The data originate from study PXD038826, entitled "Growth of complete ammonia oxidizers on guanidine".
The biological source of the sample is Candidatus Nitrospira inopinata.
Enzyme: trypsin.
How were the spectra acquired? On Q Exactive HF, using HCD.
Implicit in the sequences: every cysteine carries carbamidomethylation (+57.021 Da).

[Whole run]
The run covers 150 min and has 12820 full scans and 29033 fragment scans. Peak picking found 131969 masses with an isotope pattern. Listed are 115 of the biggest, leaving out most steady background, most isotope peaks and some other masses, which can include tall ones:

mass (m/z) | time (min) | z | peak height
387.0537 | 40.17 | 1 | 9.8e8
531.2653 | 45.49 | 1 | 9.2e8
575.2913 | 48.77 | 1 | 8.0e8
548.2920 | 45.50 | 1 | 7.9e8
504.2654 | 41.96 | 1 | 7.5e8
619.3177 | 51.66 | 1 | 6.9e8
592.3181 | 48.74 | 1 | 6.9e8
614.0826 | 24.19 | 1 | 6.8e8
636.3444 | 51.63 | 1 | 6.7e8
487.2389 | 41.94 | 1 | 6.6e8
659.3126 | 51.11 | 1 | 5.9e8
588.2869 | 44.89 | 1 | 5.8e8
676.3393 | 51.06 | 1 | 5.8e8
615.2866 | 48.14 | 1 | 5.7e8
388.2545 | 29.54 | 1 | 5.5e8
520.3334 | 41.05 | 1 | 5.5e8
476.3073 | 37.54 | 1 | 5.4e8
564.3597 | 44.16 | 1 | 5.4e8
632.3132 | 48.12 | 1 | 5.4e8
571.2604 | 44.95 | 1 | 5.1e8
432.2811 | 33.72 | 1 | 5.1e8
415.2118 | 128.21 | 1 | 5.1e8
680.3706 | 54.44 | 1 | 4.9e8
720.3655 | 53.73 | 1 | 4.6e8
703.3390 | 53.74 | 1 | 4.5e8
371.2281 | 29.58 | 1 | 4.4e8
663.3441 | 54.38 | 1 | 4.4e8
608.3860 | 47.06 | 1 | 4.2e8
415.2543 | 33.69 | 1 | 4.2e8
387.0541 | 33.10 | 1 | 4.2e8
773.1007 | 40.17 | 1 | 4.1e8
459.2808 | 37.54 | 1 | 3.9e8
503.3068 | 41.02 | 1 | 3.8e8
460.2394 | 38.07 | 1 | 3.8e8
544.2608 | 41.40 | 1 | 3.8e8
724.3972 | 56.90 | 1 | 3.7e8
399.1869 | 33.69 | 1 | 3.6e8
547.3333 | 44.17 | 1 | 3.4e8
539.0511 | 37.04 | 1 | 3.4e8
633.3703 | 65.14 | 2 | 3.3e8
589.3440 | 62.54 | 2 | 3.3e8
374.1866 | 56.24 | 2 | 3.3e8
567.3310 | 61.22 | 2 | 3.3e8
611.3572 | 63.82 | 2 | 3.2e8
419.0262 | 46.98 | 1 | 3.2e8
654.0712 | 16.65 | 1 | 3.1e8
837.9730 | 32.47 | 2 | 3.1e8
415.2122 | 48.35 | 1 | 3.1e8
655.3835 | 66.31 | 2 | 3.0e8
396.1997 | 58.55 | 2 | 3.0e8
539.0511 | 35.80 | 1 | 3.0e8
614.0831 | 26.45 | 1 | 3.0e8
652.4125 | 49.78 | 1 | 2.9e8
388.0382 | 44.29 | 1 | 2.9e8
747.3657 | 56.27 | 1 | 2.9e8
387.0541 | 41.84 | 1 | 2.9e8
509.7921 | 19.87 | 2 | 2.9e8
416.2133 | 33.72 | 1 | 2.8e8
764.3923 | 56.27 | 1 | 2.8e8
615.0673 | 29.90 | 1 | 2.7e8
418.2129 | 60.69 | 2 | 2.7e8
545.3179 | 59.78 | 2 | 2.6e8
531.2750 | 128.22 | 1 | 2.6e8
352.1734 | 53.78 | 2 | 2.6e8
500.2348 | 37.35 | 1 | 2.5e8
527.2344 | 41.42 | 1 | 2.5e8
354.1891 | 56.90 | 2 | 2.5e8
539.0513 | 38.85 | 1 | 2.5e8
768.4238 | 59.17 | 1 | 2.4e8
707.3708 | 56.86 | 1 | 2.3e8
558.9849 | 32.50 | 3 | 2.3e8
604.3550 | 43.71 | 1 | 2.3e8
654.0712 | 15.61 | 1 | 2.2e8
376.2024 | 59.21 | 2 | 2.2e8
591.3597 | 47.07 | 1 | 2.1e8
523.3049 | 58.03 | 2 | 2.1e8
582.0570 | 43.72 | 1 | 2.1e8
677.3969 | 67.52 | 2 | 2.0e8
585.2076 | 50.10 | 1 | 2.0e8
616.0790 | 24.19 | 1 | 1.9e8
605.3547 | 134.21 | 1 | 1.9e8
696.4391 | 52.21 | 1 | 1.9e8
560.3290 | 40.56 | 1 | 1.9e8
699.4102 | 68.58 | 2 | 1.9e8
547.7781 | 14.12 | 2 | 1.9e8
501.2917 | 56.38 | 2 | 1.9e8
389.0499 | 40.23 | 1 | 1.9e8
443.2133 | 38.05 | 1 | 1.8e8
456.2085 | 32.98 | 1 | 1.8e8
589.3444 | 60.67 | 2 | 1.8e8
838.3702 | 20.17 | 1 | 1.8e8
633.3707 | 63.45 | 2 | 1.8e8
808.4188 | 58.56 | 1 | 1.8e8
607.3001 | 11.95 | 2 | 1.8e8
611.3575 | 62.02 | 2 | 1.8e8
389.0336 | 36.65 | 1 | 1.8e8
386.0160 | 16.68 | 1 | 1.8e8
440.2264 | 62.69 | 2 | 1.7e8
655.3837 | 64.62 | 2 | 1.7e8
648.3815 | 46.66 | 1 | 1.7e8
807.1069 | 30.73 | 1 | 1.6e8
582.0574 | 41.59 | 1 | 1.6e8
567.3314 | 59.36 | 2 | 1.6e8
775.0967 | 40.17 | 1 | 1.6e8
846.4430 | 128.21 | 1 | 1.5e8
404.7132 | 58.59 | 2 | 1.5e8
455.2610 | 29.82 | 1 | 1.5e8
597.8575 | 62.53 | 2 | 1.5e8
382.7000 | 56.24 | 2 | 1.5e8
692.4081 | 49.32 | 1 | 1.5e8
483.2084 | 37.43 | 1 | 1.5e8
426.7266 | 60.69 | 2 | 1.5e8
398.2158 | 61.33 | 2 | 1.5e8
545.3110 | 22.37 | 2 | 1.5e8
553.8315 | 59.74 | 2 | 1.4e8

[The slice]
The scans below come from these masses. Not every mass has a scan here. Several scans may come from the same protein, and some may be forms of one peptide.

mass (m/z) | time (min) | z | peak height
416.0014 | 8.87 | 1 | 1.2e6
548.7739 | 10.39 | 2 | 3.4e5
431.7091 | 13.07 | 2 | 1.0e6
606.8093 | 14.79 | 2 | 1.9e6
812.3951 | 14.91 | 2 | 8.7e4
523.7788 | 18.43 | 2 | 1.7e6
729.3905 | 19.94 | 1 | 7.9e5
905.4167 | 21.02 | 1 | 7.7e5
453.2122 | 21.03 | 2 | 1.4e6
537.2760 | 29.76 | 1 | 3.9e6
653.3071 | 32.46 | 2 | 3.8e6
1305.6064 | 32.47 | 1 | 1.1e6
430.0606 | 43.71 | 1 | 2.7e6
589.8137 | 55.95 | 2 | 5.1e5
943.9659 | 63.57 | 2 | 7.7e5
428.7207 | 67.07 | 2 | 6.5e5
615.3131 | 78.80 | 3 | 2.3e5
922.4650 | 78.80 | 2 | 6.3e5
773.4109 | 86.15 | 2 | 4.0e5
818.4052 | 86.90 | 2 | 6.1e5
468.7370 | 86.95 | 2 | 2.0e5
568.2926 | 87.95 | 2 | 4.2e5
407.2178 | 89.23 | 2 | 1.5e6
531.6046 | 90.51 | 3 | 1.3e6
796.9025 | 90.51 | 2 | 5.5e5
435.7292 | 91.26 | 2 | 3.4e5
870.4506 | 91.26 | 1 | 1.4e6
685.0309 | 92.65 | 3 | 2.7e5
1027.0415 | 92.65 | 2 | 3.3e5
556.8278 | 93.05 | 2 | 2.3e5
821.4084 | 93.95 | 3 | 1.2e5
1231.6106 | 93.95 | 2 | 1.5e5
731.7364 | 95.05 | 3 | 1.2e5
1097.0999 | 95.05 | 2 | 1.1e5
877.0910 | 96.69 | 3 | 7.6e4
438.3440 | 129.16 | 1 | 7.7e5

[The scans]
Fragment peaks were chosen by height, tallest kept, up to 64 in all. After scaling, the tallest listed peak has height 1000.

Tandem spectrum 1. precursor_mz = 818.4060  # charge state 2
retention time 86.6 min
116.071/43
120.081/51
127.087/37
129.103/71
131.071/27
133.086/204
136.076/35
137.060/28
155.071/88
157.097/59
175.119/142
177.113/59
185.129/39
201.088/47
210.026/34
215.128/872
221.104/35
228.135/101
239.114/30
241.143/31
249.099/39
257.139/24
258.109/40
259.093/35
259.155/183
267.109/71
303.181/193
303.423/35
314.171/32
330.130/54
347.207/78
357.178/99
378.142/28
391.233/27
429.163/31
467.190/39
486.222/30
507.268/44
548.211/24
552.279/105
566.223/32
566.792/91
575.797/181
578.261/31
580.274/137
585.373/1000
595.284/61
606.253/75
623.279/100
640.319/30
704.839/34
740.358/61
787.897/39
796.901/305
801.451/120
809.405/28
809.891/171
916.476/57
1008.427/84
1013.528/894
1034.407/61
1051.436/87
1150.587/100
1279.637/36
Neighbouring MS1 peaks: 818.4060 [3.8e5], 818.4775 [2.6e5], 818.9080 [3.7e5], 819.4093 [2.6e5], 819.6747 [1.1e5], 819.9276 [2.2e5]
Fragment ions: 585.373 y5, 1013.528 y9, 575.797 y10 2+, 809.891 precursor-NH3 2+, 175.119 y1, 801.451 y7, 228.135 b2, 623.279 b5, 1150.587 y10, 357.178 b3, 566.792 y10-H2O 2+, 1051.436 b9, 267.109 int(EH), 129.103 a1, 740.358 y13 2+, 595.284 a5, 157.097 b1, 916.476 y8, 330.130 int(AEE), 201.088 int(AE), 507.268 y9 2+, 249.099 int(EH-H2O), 467.190 int(AEEH), 1279.637 y11, 259.093 int(EE), 704.839 y12 2+, 429.163 int(PDTD), 486.222 b4, 640.319 y11 2+, 239.114 int(EH-CO), 809.405 precursor-H2O 2+
Leading candidate: [Carbamyl]-LAEEHPDTDPLTVR
Match confidence: 0.85
Source protein: Fe-S assembly protein IscX (yfhJ, A0A0S4KM43, Candidatus Nitrospira)

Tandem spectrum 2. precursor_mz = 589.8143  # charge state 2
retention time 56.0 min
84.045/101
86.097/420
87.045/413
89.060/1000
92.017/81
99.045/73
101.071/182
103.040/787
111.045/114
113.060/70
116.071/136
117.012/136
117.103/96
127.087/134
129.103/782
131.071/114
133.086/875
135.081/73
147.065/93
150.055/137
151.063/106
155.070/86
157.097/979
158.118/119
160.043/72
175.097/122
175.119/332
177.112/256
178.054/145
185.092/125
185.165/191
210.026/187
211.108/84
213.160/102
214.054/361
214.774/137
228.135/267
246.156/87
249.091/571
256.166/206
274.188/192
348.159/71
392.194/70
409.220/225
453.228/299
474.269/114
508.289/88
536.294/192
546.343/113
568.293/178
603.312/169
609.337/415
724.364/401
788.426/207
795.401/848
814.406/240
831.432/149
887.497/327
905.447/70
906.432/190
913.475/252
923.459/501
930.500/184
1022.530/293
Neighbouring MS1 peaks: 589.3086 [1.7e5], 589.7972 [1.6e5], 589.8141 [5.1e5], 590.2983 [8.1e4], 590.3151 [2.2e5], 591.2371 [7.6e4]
Fragment ions: 157.097 b1, 795.401 y7, 129.103 a1, 923.459 y8, 86.097 immonium L/I, 609.337 y5, 724.364 y6, 175.119 y1, 453.228 y8-H2O 2+, 1022.530 y9, 409.220 y3, 256.166 b2, 906.432 y8-NH3, 101.071 immonium Q, 84.045 immonium Q-NH3, 508.289 y4, 246.156 y2, 392.194 y3-NH3, 905.447 y8-H2O
Leading candidate: [Carbamyl]-IVQADTVYAR
Match confidence: 0.85
Source protein: Putative Type IV pili biogenesis protein PilQ (NITINOP_1772, A0A0S4KWF1, Candidatus Nitrospira)

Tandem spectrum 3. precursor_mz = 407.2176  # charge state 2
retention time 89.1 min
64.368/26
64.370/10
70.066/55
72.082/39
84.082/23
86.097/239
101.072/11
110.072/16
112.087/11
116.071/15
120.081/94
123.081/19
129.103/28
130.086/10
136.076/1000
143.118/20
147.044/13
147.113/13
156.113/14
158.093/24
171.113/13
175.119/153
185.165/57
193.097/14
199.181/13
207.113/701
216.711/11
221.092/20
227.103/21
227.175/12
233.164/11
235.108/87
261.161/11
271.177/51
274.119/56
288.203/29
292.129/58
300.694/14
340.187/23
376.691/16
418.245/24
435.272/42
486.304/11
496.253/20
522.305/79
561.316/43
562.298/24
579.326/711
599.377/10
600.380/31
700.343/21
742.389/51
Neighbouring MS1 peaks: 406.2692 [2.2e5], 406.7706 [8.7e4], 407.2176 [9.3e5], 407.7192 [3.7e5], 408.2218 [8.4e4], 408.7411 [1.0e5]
Fragment ions: 136.076 immonium Y, 579.326 y5, 207.113 a2, 86.097 immonium L/I, 175.119 y1, 120.081 immonium F, 235.108 b2, 522.305 y4, 292.129 b3, 274.119 b3-H2O, 742.389 y6, 271.177 y2-NH3, 561.316 y5-H2O, 435.272 y3, 288.203 y2, 562.298 y5-NH3, 418.245 y3-NH3, 158.093 y1-NH3, 221.092 int(YG), 193.097 int(YG-CO), 261.161 int(FL), 112.087 immonium R-NH3, 233.164 int(FL-CO)
Leading candidate: AYGSFLR
Match confidence: 0.99
Source protein: Heat shock protein, Hsp20 family (NITINOP_0609, A0A0S4KQL3, Candidatus Nitrospira)

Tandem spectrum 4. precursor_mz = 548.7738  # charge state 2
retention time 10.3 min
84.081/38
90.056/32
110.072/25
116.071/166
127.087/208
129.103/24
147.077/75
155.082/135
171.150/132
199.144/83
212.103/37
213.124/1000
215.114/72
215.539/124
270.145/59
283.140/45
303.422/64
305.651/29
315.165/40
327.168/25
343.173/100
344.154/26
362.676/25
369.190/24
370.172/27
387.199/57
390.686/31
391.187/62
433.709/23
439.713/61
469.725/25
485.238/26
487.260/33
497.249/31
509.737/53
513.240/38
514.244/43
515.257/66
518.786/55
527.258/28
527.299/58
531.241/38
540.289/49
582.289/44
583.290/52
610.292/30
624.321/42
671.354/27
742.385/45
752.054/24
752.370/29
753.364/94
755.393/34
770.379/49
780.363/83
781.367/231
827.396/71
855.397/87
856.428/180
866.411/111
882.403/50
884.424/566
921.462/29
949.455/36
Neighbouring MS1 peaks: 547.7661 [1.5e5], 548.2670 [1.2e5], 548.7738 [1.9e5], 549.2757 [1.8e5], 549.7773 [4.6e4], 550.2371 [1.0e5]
Fragment ions: 213.124 y2, 884.424 b9, 127.087 int(GP-CO), 856.428 a9, 116.071 y1, 155.082 int(GP), 866.411 b9-H2O, 827.396 b8, 515.257 b4, 270.145 y3, 387.199 b3, 770.379 b7, 742.385 a7, 283.140 int(AGGP), 582.289 y7, 212.103 int(GGP), 487.260 a4, 497.249 b4-H2O, 752.370 b7-H2O, 370.172 b3-NH3, 485.238 y6, 327.168 y4, 369.190 b3-H2O, 433.709 b9-H2O 2+
Leading candidate: ETRQPSAGGPP
Match confidence: 0.99
Source protein: Peptidoglycan-associated protein (pal, A0A0S4KR92, Candidatus Nitrospira)

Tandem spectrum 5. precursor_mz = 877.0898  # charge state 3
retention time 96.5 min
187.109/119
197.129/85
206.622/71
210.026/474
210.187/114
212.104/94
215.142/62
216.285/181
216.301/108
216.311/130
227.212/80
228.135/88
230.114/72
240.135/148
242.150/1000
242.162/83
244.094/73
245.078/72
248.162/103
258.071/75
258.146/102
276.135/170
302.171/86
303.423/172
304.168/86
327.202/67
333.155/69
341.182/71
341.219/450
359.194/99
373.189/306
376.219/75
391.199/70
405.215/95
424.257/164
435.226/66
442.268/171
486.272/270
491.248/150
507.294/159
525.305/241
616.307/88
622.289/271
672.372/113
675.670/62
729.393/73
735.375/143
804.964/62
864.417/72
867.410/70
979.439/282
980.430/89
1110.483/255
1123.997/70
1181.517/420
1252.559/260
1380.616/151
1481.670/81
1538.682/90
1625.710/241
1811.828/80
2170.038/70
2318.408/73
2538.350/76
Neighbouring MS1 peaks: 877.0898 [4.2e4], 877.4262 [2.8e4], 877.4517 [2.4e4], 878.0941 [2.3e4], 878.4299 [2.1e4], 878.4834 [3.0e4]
Fragment ions: 242.150 b2, 341.219 b3, 1181.517 y10, 979.439 y8, 622.289 y5, 1252.559 y11, 1110.483 y9, 525.305 b5-H2O, 1625.710 y16, 442.268 b4, 276.135 int(FQ), 424.257 b4-H2O, 1380.616 y13, 491.248 y4, 735.375 y6, 187.109 int(SV), 672.372 b6-H2O, 248.162 y2, 359.194 y3-NH3, 212.104 int(QT-H2O), 1538.682 y15, 302.171 int(VTT), 1481.670 y14, 1811.828 y18, 376.219 y3, 244.094 int(DQ), 864.417 y7, 230.114 int(QT), 245.078 int(DE)
Leading candidate: [Carbamyl]-VVVTTFQSVSGTGAAAMDELMDQTK
Match confidence: 0.90
Source protein: Aspartate-semialdehyde dehydrogenase (asd, A0A0S4KP53, Candidatus Nitrospira)

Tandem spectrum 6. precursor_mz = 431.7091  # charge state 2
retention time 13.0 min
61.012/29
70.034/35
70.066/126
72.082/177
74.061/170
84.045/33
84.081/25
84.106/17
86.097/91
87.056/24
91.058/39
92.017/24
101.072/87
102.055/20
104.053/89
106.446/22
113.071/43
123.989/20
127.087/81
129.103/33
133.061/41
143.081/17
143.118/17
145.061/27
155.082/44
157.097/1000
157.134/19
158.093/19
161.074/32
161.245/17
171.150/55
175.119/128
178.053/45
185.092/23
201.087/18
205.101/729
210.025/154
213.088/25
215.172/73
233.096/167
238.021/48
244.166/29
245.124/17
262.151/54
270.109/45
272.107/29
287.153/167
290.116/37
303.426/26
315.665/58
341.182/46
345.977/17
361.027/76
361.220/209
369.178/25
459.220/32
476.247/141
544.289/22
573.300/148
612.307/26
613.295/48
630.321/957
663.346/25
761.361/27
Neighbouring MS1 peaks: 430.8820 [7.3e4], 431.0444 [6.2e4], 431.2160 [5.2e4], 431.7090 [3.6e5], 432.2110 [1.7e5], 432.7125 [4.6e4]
Fragment ions: 630.321 y6, 205.101 a2, 361.220 y3, 72.082 immonium V, 74.061 a1, 287.153 y5 2+, 233.096 b2, 573.300 y5, 476.247 y4, 175.119 y1, 70.066 immonium P, 104.053 immonium M, 127.087 int(GP-CO), 315.665 y6 2+, 262.151 y2, 613.295 y6-NH3, 270.109 int(GPD), 155.082 int(GP), 290.116 b3, 459.220 y4-NH3, 272.107 b3-H2O, 761.361 y7, 612.307 y6-H2O, 213.088 int(PD), 369.178 int(GPDV), 185.092 int(PD-CO), 158.093 y1-NH3, 245.124 y2-NH3
Leading candidate: TMGPDVSR
Match confidence: 0.99
Source protein: ATP-dependent protease ATPase subunit HslU (hslU, A0A0S4KRS9, Candidatus Nitrospira)

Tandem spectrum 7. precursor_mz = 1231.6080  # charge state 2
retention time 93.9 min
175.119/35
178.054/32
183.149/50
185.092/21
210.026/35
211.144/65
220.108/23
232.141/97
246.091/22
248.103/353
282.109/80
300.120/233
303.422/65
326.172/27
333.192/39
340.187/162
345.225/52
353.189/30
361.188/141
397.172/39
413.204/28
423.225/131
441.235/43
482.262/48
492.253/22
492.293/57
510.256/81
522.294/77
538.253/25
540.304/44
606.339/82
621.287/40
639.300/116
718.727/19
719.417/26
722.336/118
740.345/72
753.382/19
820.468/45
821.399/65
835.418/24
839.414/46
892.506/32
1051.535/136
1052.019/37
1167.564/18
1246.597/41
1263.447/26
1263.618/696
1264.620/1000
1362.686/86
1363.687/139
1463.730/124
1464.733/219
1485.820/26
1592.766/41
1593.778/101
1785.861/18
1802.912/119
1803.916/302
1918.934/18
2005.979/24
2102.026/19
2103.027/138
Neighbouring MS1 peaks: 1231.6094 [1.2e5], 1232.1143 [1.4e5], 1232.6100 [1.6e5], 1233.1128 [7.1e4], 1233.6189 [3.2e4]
Fragment ions: 1264.620 y11 isotope, 1263.618 y11, 248.103 b2, 300.120 int(PSD), 1464.733 y13 isotope, 340.187 int(PLE), 361.188 b3, 1363.687 y12 isotope, 1051.535 y9, 1463.730 y13, 1802.912 y16, 639.300 int(PSDPLE), 232.141 y2, 1362.686 y12, 606.339 y5, 510.256 int(PSDPL), 282.109 int(PSD-H2O), 492.293 y4, 345.225 y3, 820.468 y7, 540.304 int(PLETV), 441.235 int(PLET), 1592.766 y14, 1246.597 y11-NH3, 333.192 a3, 397.172 int(PSDP), 175.119 y1, 413.204 int(LPSD), 326.172 int(DPL), 719.417 y6, 220.108 a2, 2102.026 y19
Leading candidate: [Carbamyl]-GFLPSDPLETVPDCATLNFLGR
Match confidence: 0.90
Source protein: Indoleamine 2,3-dioxygenase (NITINOP_1554, A0A0S4KQ16, Candidatus Nitrospira)

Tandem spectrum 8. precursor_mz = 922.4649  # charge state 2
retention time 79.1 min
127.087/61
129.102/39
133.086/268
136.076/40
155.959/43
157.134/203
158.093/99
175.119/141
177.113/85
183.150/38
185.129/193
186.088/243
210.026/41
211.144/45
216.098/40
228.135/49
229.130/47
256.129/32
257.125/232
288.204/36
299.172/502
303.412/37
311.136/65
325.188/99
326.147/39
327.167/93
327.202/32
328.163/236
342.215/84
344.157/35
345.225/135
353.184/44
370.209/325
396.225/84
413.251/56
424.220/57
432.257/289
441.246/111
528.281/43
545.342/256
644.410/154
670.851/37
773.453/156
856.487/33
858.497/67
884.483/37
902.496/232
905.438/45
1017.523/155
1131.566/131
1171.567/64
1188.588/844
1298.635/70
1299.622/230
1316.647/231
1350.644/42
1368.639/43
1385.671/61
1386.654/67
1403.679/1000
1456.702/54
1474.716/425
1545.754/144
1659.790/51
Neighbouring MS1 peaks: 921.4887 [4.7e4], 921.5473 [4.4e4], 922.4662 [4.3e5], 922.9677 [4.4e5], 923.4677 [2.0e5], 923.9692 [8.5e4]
Fragment ions: 1403.679 y13, 1188.588 y11, 299.172 b3, 1474.716 y14, 370.209 b4, 432.257 y4, 545.342 y5, 186.088 int(NA), 257.125 int(NAA), 902.496 y8, 1316.647 y12, 1299.622 y12-NH3, 157.134 a2, 185.129 b2, 773.453 y7, 1017.523 y9, 644.410 y6, 1545.754 y15, 175.119 y1, 345.225 y3, 1131.566 y10, 441.246 b5, 158.093 y1-NH3, 342.215 a4, 1298.635 y12-H2O, 1386.654 y13-NH3, 1171.567 y11-NH3, 1385.671 y13-H2O, 424.220 b5-NH3, 413.251 a5, 1456.702 y14-H2O, 1659.790 y16, 228.135 int(IN), 353.184 b4-NH3, 528.281 b6, 216.098 int(SQ), 884.483 y8-H2O, 288.204 y2, 344.157 int(NAAS)
Leading candidate: AINAASQGNDEEVLSGLR
Match confidence: 0.99
Source protein: Indoleamine 2,3-dioxygenase (NITINOP_1554, A0A0S4KQ16, Candidatus Nitrospira)

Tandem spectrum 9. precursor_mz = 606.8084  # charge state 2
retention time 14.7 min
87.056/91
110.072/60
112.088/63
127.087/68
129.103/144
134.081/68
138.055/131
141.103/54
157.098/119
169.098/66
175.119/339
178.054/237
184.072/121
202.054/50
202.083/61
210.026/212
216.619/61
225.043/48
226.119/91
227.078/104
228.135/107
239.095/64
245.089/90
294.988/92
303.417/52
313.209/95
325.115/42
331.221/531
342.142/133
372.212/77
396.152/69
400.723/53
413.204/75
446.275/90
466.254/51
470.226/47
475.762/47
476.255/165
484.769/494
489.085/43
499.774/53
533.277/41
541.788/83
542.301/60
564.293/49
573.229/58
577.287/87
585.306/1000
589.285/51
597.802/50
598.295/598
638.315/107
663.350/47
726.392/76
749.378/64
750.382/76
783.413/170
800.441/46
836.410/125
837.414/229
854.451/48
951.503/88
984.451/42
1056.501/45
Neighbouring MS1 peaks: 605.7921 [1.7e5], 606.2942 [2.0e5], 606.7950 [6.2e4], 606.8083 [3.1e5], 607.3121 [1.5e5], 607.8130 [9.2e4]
Fragment ions: 598.295 precursor-NH3 2+, 331.221 y2, 484.769 y9 2+, 175.119 y1, 783.413 y7-NH3, 476.255 y9-NH3 2+, 342.142 b3, 227.078 b2-H2O, 313.209 y2-H2O, 226.119 int(PAG), 87.056 immonium N, 245.089 b2, 951.503 y9-NH3, 541.788 y10 2+, 372.212 y6 2+, 726.392 y6-NH3, 413.204 int(PSID), 396.152 b4-NH3, 169.098 int(PA), 112.088 immonium R-NH3, 542.301 y4-NH3, 141.103 int(PA-CO), 400.723 y7 2+, 597.802 precursor-H2O 2+, 854.451 y8-NH3, 475.762 y9-H2O 2+, 800.441 y7, 325.115 b3-NH3, 533.277 y10-NH3 2+
Leading candidate: [Carbamyl]-SNPAGPSIDRR
Match confidence: 0.90
Source protein: Putative Type IV pili biogenesis protein PilQ (NITINOP_1772, A0A0S4KWF1, Candidatus Nitrospira)

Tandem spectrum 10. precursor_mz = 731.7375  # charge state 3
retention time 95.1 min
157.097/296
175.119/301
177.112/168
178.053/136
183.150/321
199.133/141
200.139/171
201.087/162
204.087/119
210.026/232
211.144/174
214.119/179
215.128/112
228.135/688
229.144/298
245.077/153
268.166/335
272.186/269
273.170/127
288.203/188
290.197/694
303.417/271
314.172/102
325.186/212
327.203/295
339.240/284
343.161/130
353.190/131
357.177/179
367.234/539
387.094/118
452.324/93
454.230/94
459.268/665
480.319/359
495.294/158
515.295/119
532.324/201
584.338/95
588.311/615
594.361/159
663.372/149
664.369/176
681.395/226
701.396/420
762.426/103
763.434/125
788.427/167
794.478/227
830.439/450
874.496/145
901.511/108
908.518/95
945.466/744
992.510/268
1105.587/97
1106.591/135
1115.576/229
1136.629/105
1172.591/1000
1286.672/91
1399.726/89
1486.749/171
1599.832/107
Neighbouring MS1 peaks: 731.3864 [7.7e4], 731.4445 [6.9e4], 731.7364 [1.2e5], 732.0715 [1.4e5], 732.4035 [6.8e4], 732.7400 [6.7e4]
Fragment ions: 1172.591 y11, 945.466 y8, 228.135 b2, 459.268 y4, 588.311 y5, 367.234 int(PIGV), 830.439 y7, 701.396 y6, 480.319 int(PIGVI), 268.166 int(PIG), 183.150 int(LP-CO), 175.119 y1, 157.097 int(GV), 1115.576 y10, 794.478 b8, 325.186 b3, 288.203 y2, 211.144 int(LP), 200.139 a2, 1486.749 y14, 594.361 b6, 495.294 b5, 245.077 int(DE), 343.161 int(GGLD), 1599.832 y15, 908.518 b9, 1399.726 y13
Leading candidate: [Carbamyl]-ALPIGVISNIGGLDELEGNLR
Match confidence: 0.85
Source protein: ATP-dependent protease ATPase subunit HslU (hslU, A0A0S4KRS9, Candidatus Nitrospira)

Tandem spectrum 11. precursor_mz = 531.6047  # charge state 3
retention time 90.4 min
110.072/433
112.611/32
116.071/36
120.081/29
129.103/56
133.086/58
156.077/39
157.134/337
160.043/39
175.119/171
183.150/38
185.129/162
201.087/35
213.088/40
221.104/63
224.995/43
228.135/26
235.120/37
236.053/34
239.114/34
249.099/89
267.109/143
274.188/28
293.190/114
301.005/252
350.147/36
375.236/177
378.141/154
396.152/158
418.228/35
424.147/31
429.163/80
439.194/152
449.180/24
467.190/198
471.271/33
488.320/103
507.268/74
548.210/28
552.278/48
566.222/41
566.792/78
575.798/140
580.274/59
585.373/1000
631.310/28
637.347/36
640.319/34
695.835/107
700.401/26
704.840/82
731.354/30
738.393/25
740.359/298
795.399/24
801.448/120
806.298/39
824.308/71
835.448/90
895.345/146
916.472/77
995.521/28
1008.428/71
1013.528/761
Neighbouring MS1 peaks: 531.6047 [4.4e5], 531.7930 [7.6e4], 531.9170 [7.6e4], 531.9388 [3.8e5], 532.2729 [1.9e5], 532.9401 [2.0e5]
Against scan 1, this peptide measures about 43.01 Da lighter. Recurring here: that scan's y7, y8, y9, y9 2+, y10 2+, y11 2+, y12 2+ and y13 2+. Moved by the same mass: that scan's b2 to 185.129, b5 to 580.274, b9 to 1008.428.
Fragment ions: 585.373 y5, 1013.528 y9, 110.072 immonium H, 157.134 a2, 740.359 y13 2+, 467.190 int(AEEH), 375.236 y3, 175.119 y1, 185.129 b2, 396.152 int(EEH), 378.141 int(EEH-H2O), 267.109 int(EH), 575.798 y10 2+, 801.448 y7, 293.190 y5 2+, 695.835 y12-H2O 2+, 488.320 y4, 249.099 int(EH-H2O), 704.840 y12 2+, 429.163 int(PDTD), 566.792 y10-H2O 2+, 916.472 y8, 507.268 y9 2+, 1008.428 b9, 580.274 b5, 552.278 a5, 213.088 int(PD), 235.120 int(HP), 350.147 int(HPD), 201.087 int(AE), 239.114 int(EH-CO), 640.319 y11 2+, 731.354 y13-H2O 2+, 995.521 y9-H2O, 631.310 y11-H2O 2+, 274.188 y2, 700.401 y6
Leading candidate: LAEEHPDTDPLTVR
Match confidence: 0.99
Source protein: Fe-S assembly protein IscX (yfhJ, A0A0S4KM43, Candidatus Nitrospira)

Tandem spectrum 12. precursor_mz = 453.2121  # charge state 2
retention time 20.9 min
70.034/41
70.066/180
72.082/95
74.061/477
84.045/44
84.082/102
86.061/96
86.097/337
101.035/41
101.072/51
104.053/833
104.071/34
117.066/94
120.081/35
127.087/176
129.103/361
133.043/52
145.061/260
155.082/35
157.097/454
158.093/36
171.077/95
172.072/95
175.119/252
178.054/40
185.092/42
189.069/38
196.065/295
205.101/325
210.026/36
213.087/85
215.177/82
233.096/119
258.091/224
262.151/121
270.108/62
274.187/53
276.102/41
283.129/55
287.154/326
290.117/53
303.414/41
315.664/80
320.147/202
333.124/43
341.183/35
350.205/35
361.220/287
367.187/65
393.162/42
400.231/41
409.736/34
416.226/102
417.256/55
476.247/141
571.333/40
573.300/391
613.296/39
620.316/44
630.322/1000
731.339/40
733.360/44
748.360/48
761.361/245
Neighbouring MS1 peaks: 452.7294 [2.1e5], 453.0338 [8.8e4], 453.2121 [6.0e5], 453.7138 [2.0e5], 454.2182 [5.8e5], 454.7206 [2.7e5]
Compared with scan 6, this peptide measures about 43.01 Da heavier. Recurring here: that scan's y2, y3, y4, y5, y5 2+, y6, y6 2+ and y7. Moved by the same mass: that scan's b2 to 276.102, b3 to 333.124.
Fragment ions: 630.322 y6, 104.053 immonium M, 74.061 immonium T, 573.300 y5, 287.154 y5 2+, 361.220 y3, 145.061 b1, 175.119 y1, 761.361 y7, 258.091 b2-H2O, 70.066 immonium P, 127.087 int(GP-CO), 476.247 y4, 262.151 y2, 72.082 immonium V, 117.066 a1, 213.087 int(PD), 315.664 y6 2+, 270.108 int(GPD), 333.124 b3, 185.092 int(PD-CO), 276.102 b2, 613.296 y6-NH3, 189.069 int(MG), 158.093 y1-NH3, 155.082 int(GP)
Leading candidate: [Carbamyl]-TMGPDVSR
Match confidence: 0.90
Source protein: ATP-dependent protease ATPase subunit HslU (hslU, A0A0S4KRS9, Candidatus Nitrospira)

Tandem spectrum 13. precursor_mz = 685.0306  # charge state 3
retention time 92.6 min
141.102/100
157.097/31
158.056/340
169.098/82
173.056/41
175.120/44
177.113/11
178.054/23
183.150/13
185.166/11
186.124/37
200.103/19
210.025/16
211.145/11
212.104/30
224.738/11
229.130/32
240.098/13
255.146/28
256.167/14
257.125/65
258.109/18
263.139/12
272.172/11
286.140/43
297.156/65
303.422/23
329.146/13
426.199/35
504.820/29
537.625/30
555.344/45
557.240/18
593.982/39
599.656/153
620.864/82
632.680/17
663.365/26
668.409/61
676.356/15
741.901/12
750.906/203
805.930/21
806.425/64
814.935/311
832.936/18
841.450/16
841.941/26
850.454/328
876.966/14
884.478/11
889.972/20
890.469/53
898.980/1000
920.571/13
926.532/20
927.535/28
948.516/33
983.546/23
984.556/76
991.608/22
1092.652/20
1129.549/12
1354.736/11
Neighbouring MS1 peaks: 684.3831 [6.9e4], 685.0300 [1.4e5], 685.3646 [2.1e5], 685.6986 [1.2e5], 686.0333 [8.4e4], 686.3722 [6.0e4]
Fragment ions: 898.980 y16 2+, 158.056 b1, 850.454 y15 2+, 814.935 y14 2+, 750.906 y13 2+, 599.656 y16 3+, 141.102 int(PA-CO), 169.098 int(PA), 620.864 y11 2+, 297.156 int(PAQ), 257.125 b2, 806.425 y14-NH3 2+, 668.409 y6, 890.469 y16-NH3 2+, 555.344 y10 2+, 175.120 y1, 426.199 int(PAQE), 948.516 y17 2+, 229.130 a2, 504.820 y9 2+, 255.146 y2-NH3, 841.941 y15-NH3 2+, 991.608 y9-NH3, 805.930 y14-H2O 2+, 1092.652 y10-NH3, 889.972 y16-H2O 2+, 200.103 int(AQ), 258.109 int(QE), 557.240 int(PAQEM), 632.680 y17 3+, 841.450 y15-H2O 2+, 329.146 int(AQE), 920.571 y8-NH3, 240.098 b2-NH3, 741.901 y13-H2O 2+, 1354.736 y12-NH3, 272.172 y2
Leading candidate: [Carbamyl]-NVPAQEMMTALRPVLSPR
Match confidence: 0.90
Source protein: Putative Type IV pili biogenesis protein PilQ (NITINOP_1772, A0A0S4KWF1, Candidatus Nitrospira)

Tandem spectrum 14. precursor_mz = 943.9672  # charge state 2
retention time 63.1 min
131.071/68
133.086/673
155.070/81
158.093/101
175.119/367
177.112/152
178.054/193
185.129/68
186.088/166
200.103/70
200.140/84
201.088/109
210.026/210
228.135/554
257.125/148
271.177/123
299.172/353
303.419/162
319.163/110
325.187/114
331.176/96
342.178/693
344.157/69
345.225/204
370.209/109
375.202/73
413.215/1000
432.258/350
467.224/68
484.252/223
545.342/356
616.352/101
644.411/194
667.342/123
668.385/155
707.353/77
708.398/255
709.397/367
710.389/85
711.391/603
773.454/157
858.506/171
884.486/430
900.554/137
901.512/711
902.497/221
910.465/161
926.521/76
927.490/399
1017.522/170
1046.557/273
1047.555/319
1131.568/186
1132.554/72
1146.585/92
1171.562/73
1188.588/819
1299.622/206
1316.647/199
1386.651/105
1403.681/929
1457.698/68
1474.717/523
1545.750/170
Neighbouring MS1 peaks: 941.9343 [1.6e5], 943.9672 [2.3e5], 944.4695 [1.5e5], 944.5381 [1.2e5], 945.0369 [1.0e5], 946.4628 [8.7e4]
Relative to scan 8, the neutral mass is about 43.00 Da heavier. The peaks in common include that scan's y8, y9, y10, y11, y12, y13, y14 and y15. Shifted by that mass: that scan's b2 to 228.135, b3 to 342.178, b4 to 413.215, b5 to 484.252.
Fragment ions: 413.215 b4, 1403.681 y13, 1188.588 y11, 342.178 b3, 228.135 b2, 1474.717 y14, 884.486 y8-H2O, 175.119 y1, 545.342 y5, 299.172 int(INA), 432.258 y4, 484.252 b5, 902.497 y8, 1299.622 y12-NH3, 345.225 y3, 1316.647 y12, 644.411 y6, 1131.568 y10, 1545.750 y15, 1017.522 y9, 186.088 int(NA), 773.454 y7, 257.125 int(NAA), 271.177 y2-NH3, 370.209 int(INAA), 1386.651 y13-NH3, 158.093 y1-NH3, 200.140 a2, 1171.562 y11-NH3, 344.157 int(NAAS), 467.224 b5-NH3, 1457.698 y14-NH3
Leading candidate: [Carbamyl]-AINAASQGNDEEVLSGLR
Match confidence: 0.85
Source protein: Indoleamine 2,3-dioxygenase (NITINOP_1554, A0A0S4KQ16, Candidatus Nitrospira)

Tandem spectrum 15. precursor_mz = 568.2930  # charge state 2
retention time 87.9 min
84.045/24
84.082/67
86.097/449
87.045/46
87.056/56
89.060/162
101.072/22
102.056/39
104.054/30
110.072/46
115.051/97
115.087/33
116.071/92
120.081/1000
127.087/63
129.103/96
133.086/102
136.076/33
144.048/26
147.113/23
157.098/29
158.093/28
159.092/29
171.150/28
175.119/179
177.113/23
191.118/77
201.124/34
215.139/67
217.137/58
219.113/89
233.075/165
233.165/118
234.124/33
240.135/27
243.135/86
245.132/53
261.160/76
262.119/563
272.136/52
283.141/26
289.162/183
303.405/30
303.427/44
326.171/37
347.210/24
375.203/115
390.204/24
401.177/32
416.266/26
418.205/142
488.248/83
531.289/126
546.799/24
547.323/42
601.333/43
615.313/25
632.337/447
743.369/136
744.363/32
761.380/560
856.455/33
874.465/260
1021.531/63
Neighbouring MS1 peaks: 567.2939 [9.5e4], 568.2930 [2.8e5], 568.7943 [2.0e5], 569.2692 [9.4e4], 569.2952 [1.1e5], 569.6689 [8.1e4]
Fragment ions: 120.081 immonium F, 262.119 b2, 761.380 y6, 86.097 immonium L/I, 632.337 y5, 874.465 y7, 289.162 y2, 175.119 y1, 418.205 y3, 743.369 y6-H2O, 531.289 y4, 233.165 int(FL-CO), 375.203 b3, 115.051 b1, 243.135 int(LE), 261.160 int(FL), 215.139 int(TL), 1021.531 y8, 87.056 a1, 272.136 y2-NH3, 102.056 immonium E, 856.455 y7-H2O, 234.124 a2, 401.177 y3-NH3, 158.093 y1-NH3, 615.313 y5-NH3, 84.045 immonium E-H2O, 347.210 a3, 390.204 int(FLE)
Leading candidate: [Carbamyl]-AFLETLENR
Match confidence: 0.85
Source protein: Indoleamine 2,3-dioxygenase (NITINOP_1554, A0A0S4KQ16, Candidatus Nitrospira)

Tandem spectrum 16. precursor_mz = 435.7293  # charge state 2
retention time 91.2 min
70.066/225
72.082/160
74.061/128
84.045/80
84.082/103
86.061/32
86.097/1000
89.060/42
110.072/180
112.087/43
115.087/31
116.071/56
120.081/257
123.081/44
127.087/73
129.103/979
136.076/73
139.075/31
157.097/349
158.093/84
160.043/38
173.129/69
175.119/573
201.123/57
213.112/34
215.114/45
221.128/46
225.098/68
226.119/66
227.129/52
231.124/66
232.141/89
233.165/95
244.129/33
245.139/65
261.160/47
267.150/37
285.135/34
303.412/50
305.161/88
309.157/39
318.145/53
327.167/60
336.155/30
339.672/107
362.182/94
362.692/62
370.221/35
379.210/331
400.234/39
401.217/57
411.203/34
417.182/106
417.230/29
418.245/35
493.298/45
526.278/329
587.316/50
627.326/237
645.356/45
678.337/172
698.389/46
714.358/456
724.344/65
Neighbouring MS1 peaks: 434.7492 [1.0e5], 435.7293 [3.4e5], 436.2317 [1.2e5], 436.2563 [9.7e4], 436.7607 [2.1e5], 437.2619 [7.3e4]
Fragment ions: 86.097 immonium L/I, 129.103 a1, 175.119 y1, 714.358 y6, 157.097 b1, 379.210 y3, 526.278 y4, 120.081 immonium F, 627.326 y5, 74.061 immonium T, 362.182 y3-NH3, 232.141 y2, 305.161 y5-H2O 2+, 158.093 y1-NH3, 226.119 b2-H2O, 327.167 b3-H2O, 318.145 int(STF-H2O), 215.114 y2-NH3, 112.087 immonium R-NH3, 244.129 b2, 336.155 int(STF)
Leading candidate: [Carbamyl]-LSTFFGR
Match confidence: 0.90
Source protein: Heat shock protein, Hsp20 family (NITINOP_0609, A0A0S4KQL3, Candidatus Nitrospira)

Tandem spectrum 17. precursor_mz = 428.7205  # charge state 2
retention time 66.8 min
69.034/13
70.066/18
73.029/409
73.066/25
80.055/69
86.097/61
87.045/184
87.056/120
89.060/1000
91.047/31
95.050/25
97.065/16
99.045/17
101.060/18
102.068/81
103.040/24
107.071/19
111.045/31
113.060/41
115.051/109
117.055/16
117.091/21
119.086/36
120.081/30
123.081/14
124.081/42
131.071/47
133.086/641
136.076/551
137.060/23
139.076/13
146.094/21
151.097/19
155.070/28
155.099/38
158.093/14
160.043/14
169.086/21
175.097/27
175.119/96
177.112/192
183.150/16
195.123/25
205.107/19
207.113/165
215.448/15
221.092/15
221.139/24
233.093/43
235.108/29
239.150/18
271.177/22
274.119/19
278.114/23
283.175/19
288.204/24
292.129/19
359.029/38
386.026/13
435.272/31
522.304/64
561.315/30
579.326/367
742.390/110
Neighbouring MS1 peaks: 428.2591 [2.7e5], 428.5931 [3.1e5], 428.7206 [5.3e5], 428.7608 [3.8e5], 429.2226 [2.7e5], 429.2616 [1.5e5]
Against scan 3, the neutral mass is about 43.01 Da heavier. Recurring here: that scan's y1, y2, y3, y4, y5 and y6. Shifted by that mass: scan 3's b2 to 278.114.
Fragment ions: 136.076 immonium Y, 579.326 y5, 87.056 a1, 742.390 y6, 115.051 b1, 175.119 y1, 522.304 y4, 86.097 immonium L/I, 435.272 y3, 120.081 immonium F, 561.315 y5-H2O, 288.204 y2, 278.114 b2, 271.177 y2-NH3, 292.129 int(GSF), 274.119 int(GSF-H2O), 158.093 y1-NH3
Leading candidate: [Carbamyl]-AYGSFLR
Match confidence: 0.85
Source protein: Heat shock protein, Hsp20 family (NITINOP_0609, A0A0S4KQL3, Candidatus Nitrospira)

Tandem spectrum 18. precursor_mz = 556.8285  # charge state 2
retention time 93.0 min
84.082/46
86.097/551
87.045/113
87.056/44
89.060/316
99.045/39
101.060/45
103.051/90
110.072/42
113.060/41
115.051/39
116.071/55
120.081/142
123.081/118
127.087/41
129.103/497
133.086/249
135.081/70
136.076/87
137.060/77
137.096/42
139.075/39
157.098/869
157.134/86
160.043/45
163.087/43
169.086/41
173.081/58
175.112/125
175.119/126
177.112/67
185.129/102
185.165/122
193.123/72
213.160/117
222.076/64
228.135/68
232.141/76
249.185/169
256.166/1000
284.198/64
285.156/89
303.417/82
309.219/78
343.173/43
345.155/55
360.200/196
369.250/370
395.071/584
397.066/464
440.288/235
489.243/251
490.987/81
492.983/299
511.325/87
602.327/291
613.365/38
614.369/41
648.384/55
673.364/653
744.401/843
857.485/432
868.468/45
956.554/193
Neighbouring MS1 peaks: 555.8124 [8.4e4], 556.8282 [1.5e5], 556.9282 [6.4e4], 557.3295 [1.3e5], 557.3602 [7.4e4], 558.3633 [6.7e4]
Fragment ions: 256.166 b2, 157.098 b1, 744.401 y7, 673.364 y6, 86.097 immonium L/I, 129.103 a1, 857.485 y8, 369.250 b3, 602.327 y5, 489.243 y4, 440.288 b4, 360.200 y3, 956.554 y9, 175.119 y1, 185.165 int(VL-CO), 213.160 int(VL), 185.129 int(LA), 511.325 b5, 157.134 int(LA-CO), 232.141 y2, 284.198 int(VLA), 343.173 y3-NH3
Leading candidate: [Carbamyl]-IVLAALEQGR
Match confidence: 0.90
Source protein: Argininosuccinate lyase (argH, A0A0S4KSE4, Candidatus Nitrospira)

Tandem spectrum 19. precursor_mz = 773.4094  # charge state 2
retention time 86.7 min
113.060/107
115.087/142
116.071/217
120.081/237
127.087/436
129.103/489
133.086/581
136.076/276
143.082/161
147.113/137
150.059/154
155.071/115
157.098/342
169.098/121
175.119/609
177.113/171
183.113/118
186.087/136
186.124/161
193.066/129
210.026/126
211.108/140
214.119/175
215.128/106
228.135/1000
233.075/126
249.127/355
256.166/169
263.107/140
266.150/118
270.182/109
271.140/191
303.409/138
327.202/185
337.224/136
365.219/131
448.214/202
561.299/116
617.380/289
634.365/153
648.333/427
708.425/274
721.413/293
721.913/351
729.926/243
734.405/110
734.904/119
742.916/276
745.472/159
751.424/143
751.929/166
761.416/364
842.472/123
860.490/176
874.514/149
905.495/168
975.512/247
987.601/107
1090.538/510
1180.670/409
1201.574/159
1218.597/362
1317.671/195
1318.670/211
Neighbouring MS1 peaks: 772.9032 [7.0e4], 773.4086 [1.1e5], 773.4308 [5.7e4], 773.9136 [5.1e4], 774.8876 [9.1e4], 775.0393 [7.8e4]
Fragment ions: 228.135 b2, 175.119 y1, 1090.538 y10, 648.333 y6, 761.416 y7, 1218.597 y11, 975.512 y9, 1318.670 y12 isotope, 448.214 y4, 1317.671 y12, 327.202 b3, 860.490 y8, 1201.574 y11-NH3, 211.108 b2-NH3, 842.472 y8-H2O, 561.299 y5
Leading candidate: INVQDDVLSISGER selected as M+1
Match confidence: 0.90
Source protein: Heat shock protein, Hsp20 family (NITINOP_0609, A0A0S4KQL3, Candidatus Nitrospira)

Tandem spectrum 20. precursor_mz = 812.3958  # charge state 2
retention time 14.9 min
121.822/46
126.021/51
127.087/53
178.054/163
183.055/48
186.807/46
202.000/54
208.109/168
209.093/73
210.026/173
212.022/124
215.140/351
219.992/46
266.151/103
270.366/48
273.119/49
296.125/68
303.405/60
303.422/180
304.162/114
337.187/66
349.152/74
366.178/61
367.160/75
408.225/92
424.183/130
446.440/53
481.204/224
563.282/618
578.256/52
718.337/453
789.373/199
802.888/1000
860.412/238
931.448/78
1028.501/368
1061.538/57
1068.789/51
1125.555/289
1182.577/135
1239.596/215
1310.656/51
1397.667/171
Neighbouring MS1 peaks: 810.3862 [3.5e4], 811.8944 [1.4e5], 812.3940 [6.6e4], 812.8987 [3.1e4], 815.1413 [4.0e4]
Fragment ions: 802.888 precursor-H2O 2+, 563.282 y11 2+, 718.337 y6, 1028.501 y10, 1125.555 y11, 860.412 y8, 481.204 b6-NH3, 1239.596 y13, 789.373 y7, 1397.667 y15, 208.109 b2-H2O, 1182.577 y12, 424.183 b5-NH3, 304.162 y2, 266.151 int(PPA), 408.225 int(PPAAA), 931.448 y9, 367.160 b4-NH3, 209.093 b2-NH3, 296.125 b3-NH3, 337.187 int(PPAA), 366.178 b4-H2O, 578.256 b7-NH3, 273.119 int(SAGG)
Leading candidate: QPSAGGPPAAAPSTEER selected as M+1
Match confidence: 0.99
Source protein: Peptidoglycan-associated protein (pal, A0A0S4KR92, Candidatus Nitrospira)

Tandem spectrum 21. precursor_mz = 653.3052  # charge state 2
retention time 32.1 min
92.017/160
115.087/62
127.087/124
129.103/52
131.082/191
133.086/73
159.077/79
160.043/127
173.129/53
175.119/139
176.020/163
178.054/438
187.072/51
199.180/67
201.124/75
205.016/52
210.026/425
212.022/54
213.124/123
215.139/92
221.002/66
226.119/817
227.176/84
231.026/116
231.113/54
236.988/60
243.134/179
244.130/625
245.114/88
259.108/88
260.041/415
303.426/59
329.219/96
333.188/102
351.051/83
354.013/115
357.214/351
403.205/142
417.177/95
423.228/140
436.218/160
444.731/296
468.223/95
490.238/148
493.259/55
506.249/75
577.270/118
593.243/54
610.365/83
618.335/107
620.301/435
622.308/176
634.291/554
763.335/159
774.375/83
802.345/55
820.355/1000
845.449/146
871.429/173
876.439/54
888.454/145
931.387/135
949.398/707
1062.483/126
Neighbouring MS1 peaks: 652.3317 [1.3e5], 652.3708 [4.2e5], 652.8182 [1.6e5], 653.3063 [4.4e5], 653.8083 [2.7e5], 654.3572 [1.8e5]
Fragment ions: 820.355 y10, 226.119 b2-H2O, 949.398 y11, 244.130 b2, 634.291 y8, 357.214 b3, 243.134 int(LE), 763.335 y9, 490.238 y6, 403.205 y5, 175.119 y1, 931.387 y11-H2O, 1062.483 y12, 577.270 y7, 329.219 a3, 215.139 int(LE-CO), 227.176 int(LL), 159.077 int(EG-CO), 199.180 int(LL-CO), 802.345 y10-H2O, 187.072 int(EG)
Leading candidate: [Carbamyl]-SLLEGEGSSGGGGR
Match confidence: 0.90
Source protein: Keratin, type I cytoskeletal 10 (KRT10, P13645, Homo sapiens) (or a close relative), a common contaminant

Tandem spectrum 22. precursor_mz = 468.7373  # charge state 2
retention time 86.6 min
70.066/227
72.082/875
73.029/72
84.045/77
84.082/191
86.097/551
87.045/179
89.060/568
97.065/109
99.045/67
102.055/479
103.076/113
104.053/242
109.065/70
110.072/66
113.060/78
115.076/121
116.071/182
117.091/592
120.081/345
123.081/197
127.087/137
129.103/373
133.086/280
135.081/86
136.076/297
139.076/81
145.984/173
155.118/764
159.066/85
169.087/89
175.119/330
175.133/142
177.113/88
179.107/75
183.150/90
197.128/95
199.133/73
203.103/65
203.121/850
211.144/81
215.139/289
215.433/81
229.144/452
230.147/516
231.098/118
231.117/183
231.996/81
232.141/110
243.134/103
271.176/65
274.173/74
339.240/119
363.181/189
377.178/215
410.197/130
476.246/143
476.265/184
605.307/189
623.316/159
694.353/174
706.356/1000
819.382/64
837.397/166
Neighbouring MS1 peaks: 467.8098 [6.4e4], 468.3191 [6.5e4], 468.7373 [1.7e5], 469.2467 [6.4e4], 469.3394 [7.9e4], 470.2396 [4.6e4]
Fragment ions: 706.356 y6, 72.082 immonium V, 203.121 a2, 86.097 immonium L/I, 102.055 immonium E, 175.119 y1, 104.053 immonium M, 605.307 y5, 363.181 y3, 476.265 y4, 231.117 b2, 837.397 y7, 410.197 y7-H2O 2+, 232.141 y2, 84.045 immonium E-H2O, 819.382 y7-H2O
Leading candidate: VMTELMGR
Match confidence: 0.99
Source protein: Argininosuccinate lyase (argH, A0A0S4KSE4, Candidatus Nitrospira)

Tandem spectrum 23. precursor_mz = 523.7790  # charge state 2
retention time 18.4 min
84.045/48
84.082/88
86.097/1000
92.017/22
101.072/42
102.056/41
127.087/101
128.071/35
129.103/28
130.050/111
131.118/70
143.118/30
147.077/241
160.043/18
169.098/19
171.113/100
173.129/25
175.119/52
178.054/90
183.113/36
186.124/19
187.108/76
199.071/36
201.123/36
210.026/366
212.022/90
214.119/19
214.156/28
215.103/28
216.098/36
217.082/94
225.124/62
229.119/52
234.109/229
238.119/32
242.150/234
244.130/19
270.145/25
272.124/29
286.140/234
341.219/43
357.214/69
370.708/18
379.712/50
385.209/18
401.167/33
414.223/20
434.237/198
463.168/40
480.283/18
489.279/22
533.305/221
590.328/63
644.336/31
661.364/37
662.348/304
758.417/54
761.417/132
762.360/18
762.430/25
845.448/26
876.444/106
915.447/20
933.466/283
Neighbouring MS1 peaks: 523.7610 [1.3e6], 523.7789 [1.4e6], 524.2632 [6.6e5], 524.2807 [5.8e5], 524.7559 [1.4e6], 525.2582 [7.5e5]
Fragment ions: 86.097 immonium L/I, 662.348 y6, 933.466 y9, 286.140 b3, 533.305 y5, 434.237 y4, 761.417 y7, 876.444 y8, 171.113 b2, 187.108 int(DV-CO), 357.214 a4, 175.119 y1, 229.119 int(VE), 84.045 immonium E-H2O, 102.056 immonium E, 201.123 int(VE-CO), 401.167 int(GDVE), 644.336 y6-H2O, 143.118 a2, 272.124 int(GDV), 215.103 int(DV), 915.447 y9-H2O, 385.209 b4
Leading candidate: IGDVEVGTTR
Match confidence: 0.99
Source protein: Putative Type IV pili biogenesis protein PilQ (NITINOP_1772, A0A0S4KWF1, Candidatus Nitrospira)

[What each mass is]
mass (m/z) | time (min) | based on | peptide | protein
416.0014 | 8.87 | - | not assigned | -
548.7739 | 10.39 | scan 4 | ETRQPSAGGPP | pal
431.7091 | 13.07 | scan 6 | TMGPDVSR | hslU
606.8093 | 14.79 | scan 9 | [Carbamyl]-SNPAGPSIDRR | Putative Type IV pili biogenesis protein PilQ (A0A0S4KWF1)
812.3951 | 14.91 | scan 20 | QPSAGGPPAAAPSTEER selected as M+1 | pal
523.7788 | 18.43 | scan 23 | IGDVEVGTTR | Putative Type IV pili biogenesis protein PilQ (A0A0S4KWF1)
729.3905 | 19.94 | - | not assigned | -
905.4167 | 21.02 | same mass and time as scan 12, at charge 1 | [Carbamyl]-TMGPDVSR | hslU
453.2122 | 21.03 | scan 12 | [Carbamyl]-TMGPDVSR | hslU
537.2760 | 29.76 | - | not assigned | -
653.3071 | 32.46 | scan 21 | [Carbamyl]-SLLEGEGSSGGGGR | KRT10 of Homo sapiens (or a close relative), a contaminant
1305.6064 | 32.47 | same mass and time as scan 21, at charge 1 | [Carbamyl]-SLLEGEGSSGGGGR | KRT10 of Homo sapiens (or a close relative), a contaminant
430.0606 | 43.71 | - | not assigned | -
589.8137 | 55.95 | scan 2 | [Carbamyl]-IVQADTVYAR | Putative Type IV pili biogenesis protein PilQ (A0A0S4KWF1)
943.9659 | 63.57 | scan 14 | [Carbamyl]-AINAASQGNDEEVLSGLR | Indoleamine 2,3-dioxygenase (A0A0S4KQ16)
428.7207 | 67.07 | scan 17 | [Carbamyl]-AYGSFLR | Heat shock protein, Hsp20 family (A0A0S4KQL3)
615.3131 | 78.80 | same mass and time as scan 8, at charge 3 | AINAASQGNDEEVLSGLR | Indoleamine 2,3-dioxygenase (A0A0S4KQ16)
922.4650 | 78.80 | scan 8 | AINAASQGNDEEVLSGLR | Indoleamine 2,3-dioxygenase (A0A0S4KQ16)
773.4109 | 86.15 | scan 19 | INVQDDVLSISGER selected as M+1 | Heat shock protein, Hsp20 family (A0A0S4KQL3)
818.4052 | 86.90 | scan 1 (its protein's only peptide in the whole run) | [Carbamyl]-LAEEHPDTDPLTVR | yfhJ (rests on one peptide)
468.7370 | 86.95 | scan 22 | VMTELMGR | argH
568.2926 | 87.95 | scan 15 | [Carbamyl]-AFLETLENR | Indoleamine 2,3-dioxygenase (A0A0S4KQ16)
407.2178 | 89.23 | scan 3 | AYGSFLR | Heat shock protein, Hsp20 family (A0A0S4KQL3)
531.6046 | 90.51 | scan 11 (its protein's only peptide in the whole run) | LAEEHPDTDPLTVR | yfhJ (rests on one peptide)
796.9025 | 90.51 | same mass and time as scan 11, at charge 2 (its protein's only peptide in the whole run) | LAEEHPDTDPLTVR | yfhJ (rests on one peptide)
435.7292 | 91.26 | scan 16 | [Carbamyl]-LSTFFGR | Heat shock protein, Hsp20 family (A0A0S4KQL3)
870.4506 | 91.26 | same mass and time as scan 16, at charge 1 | [Carbamyl]-LSTFFGR | Heat shock protein, Hsp20 family (A0A0S4KQL3)
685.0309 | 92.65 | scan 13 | [Carbamyl]-NVPAQEMMTALRPVLSPR | Putative Type IV pili biogenesis protein PilQ (A0A0S4KWF1)
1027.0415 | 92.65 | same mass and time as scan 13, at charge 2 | [Carbamyl]-NVPAQEMMTALRPVLSPR | Putative Type IV pili biogenesis protein PilQ (A0A0S4KWF1)
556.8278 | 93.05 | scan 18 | [Carbamyl]-IVLAALEQGR | argH
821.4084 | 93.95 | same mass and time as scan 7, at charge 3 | [Carbamyl]-GFLPSDPLETVPDCATLNFLGR | Indoleamine 2,3-dioxygenase (A0A0S4KQ16)
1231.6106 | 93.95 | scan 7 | [Carbamyl]-GFLPSDPLETVPDCATLNFLGR | Indoleamine 2,3-dioxygenase (A0A0S4KQ16)
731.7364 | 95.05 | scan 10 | [Carbamyl]-ALPIGVISNIGGLDELEGNLR | hslU
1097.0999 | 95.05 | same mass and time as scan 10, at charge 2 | [Carbamyl]-ALPIGVISNIGGLDELEGNLR | hslU
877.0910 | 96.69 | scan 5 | [Carbamyl]-VVVTTFQSVSGTGAAAMDELMDQTK | asd
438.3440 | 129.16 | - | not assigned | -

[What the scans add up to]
- Scans 2, 9, 13 and 23: 4 peptides of Putative Type IV pili biogenesis protein PilQ (NITINOP_1772, A0A0S4KWF1, Candidatus Nitrospira). These scans cover residues 245-254, 362-379, 423-432 and 600-610 of its 677 residues.
- Scans 3, 16, 17 and 19: 3 peptides of Heat shock protein, Hsp20 family (NITINOP_0609, A0A0S4KQL3, Candidatus Nitrospira). These scans cover residues 26-32, 78-91 and 108-114 of its 156 residues.
- Scans 4 and 20: 2 peptides of Peptidoglycan-associated protein (pal, A0A0S4KR92, Candidatus Nitrospira). These scans cover residues 49-68 of its 200 residues.
- Scans 6, 10 and 12: 2 peptides of ATP-dependent protease ATPase subunit HslU (hslU, A0A0S4KRS9, Candidatus Nitrospira). These scans cover residues 199-219 and 286-293 of its 462 residues.
- Scans 7, 8, 14 and 15: 3 peptides of Indoleamine 2,3-dioxygenase (NITINOP_1554, A0A0S4KQ16, Candidatus Nitrospira). These scans cover residues 21-42, 183-200 and 305-313 of its 400 residues.
- Scans 18 and 22: 2 peptides of Argininosuccinate lyase (argH, A0A0S4KSE4, Candidatus Nitrospira). These scans cover residues 354-361 and 404-413 of its 470 residues.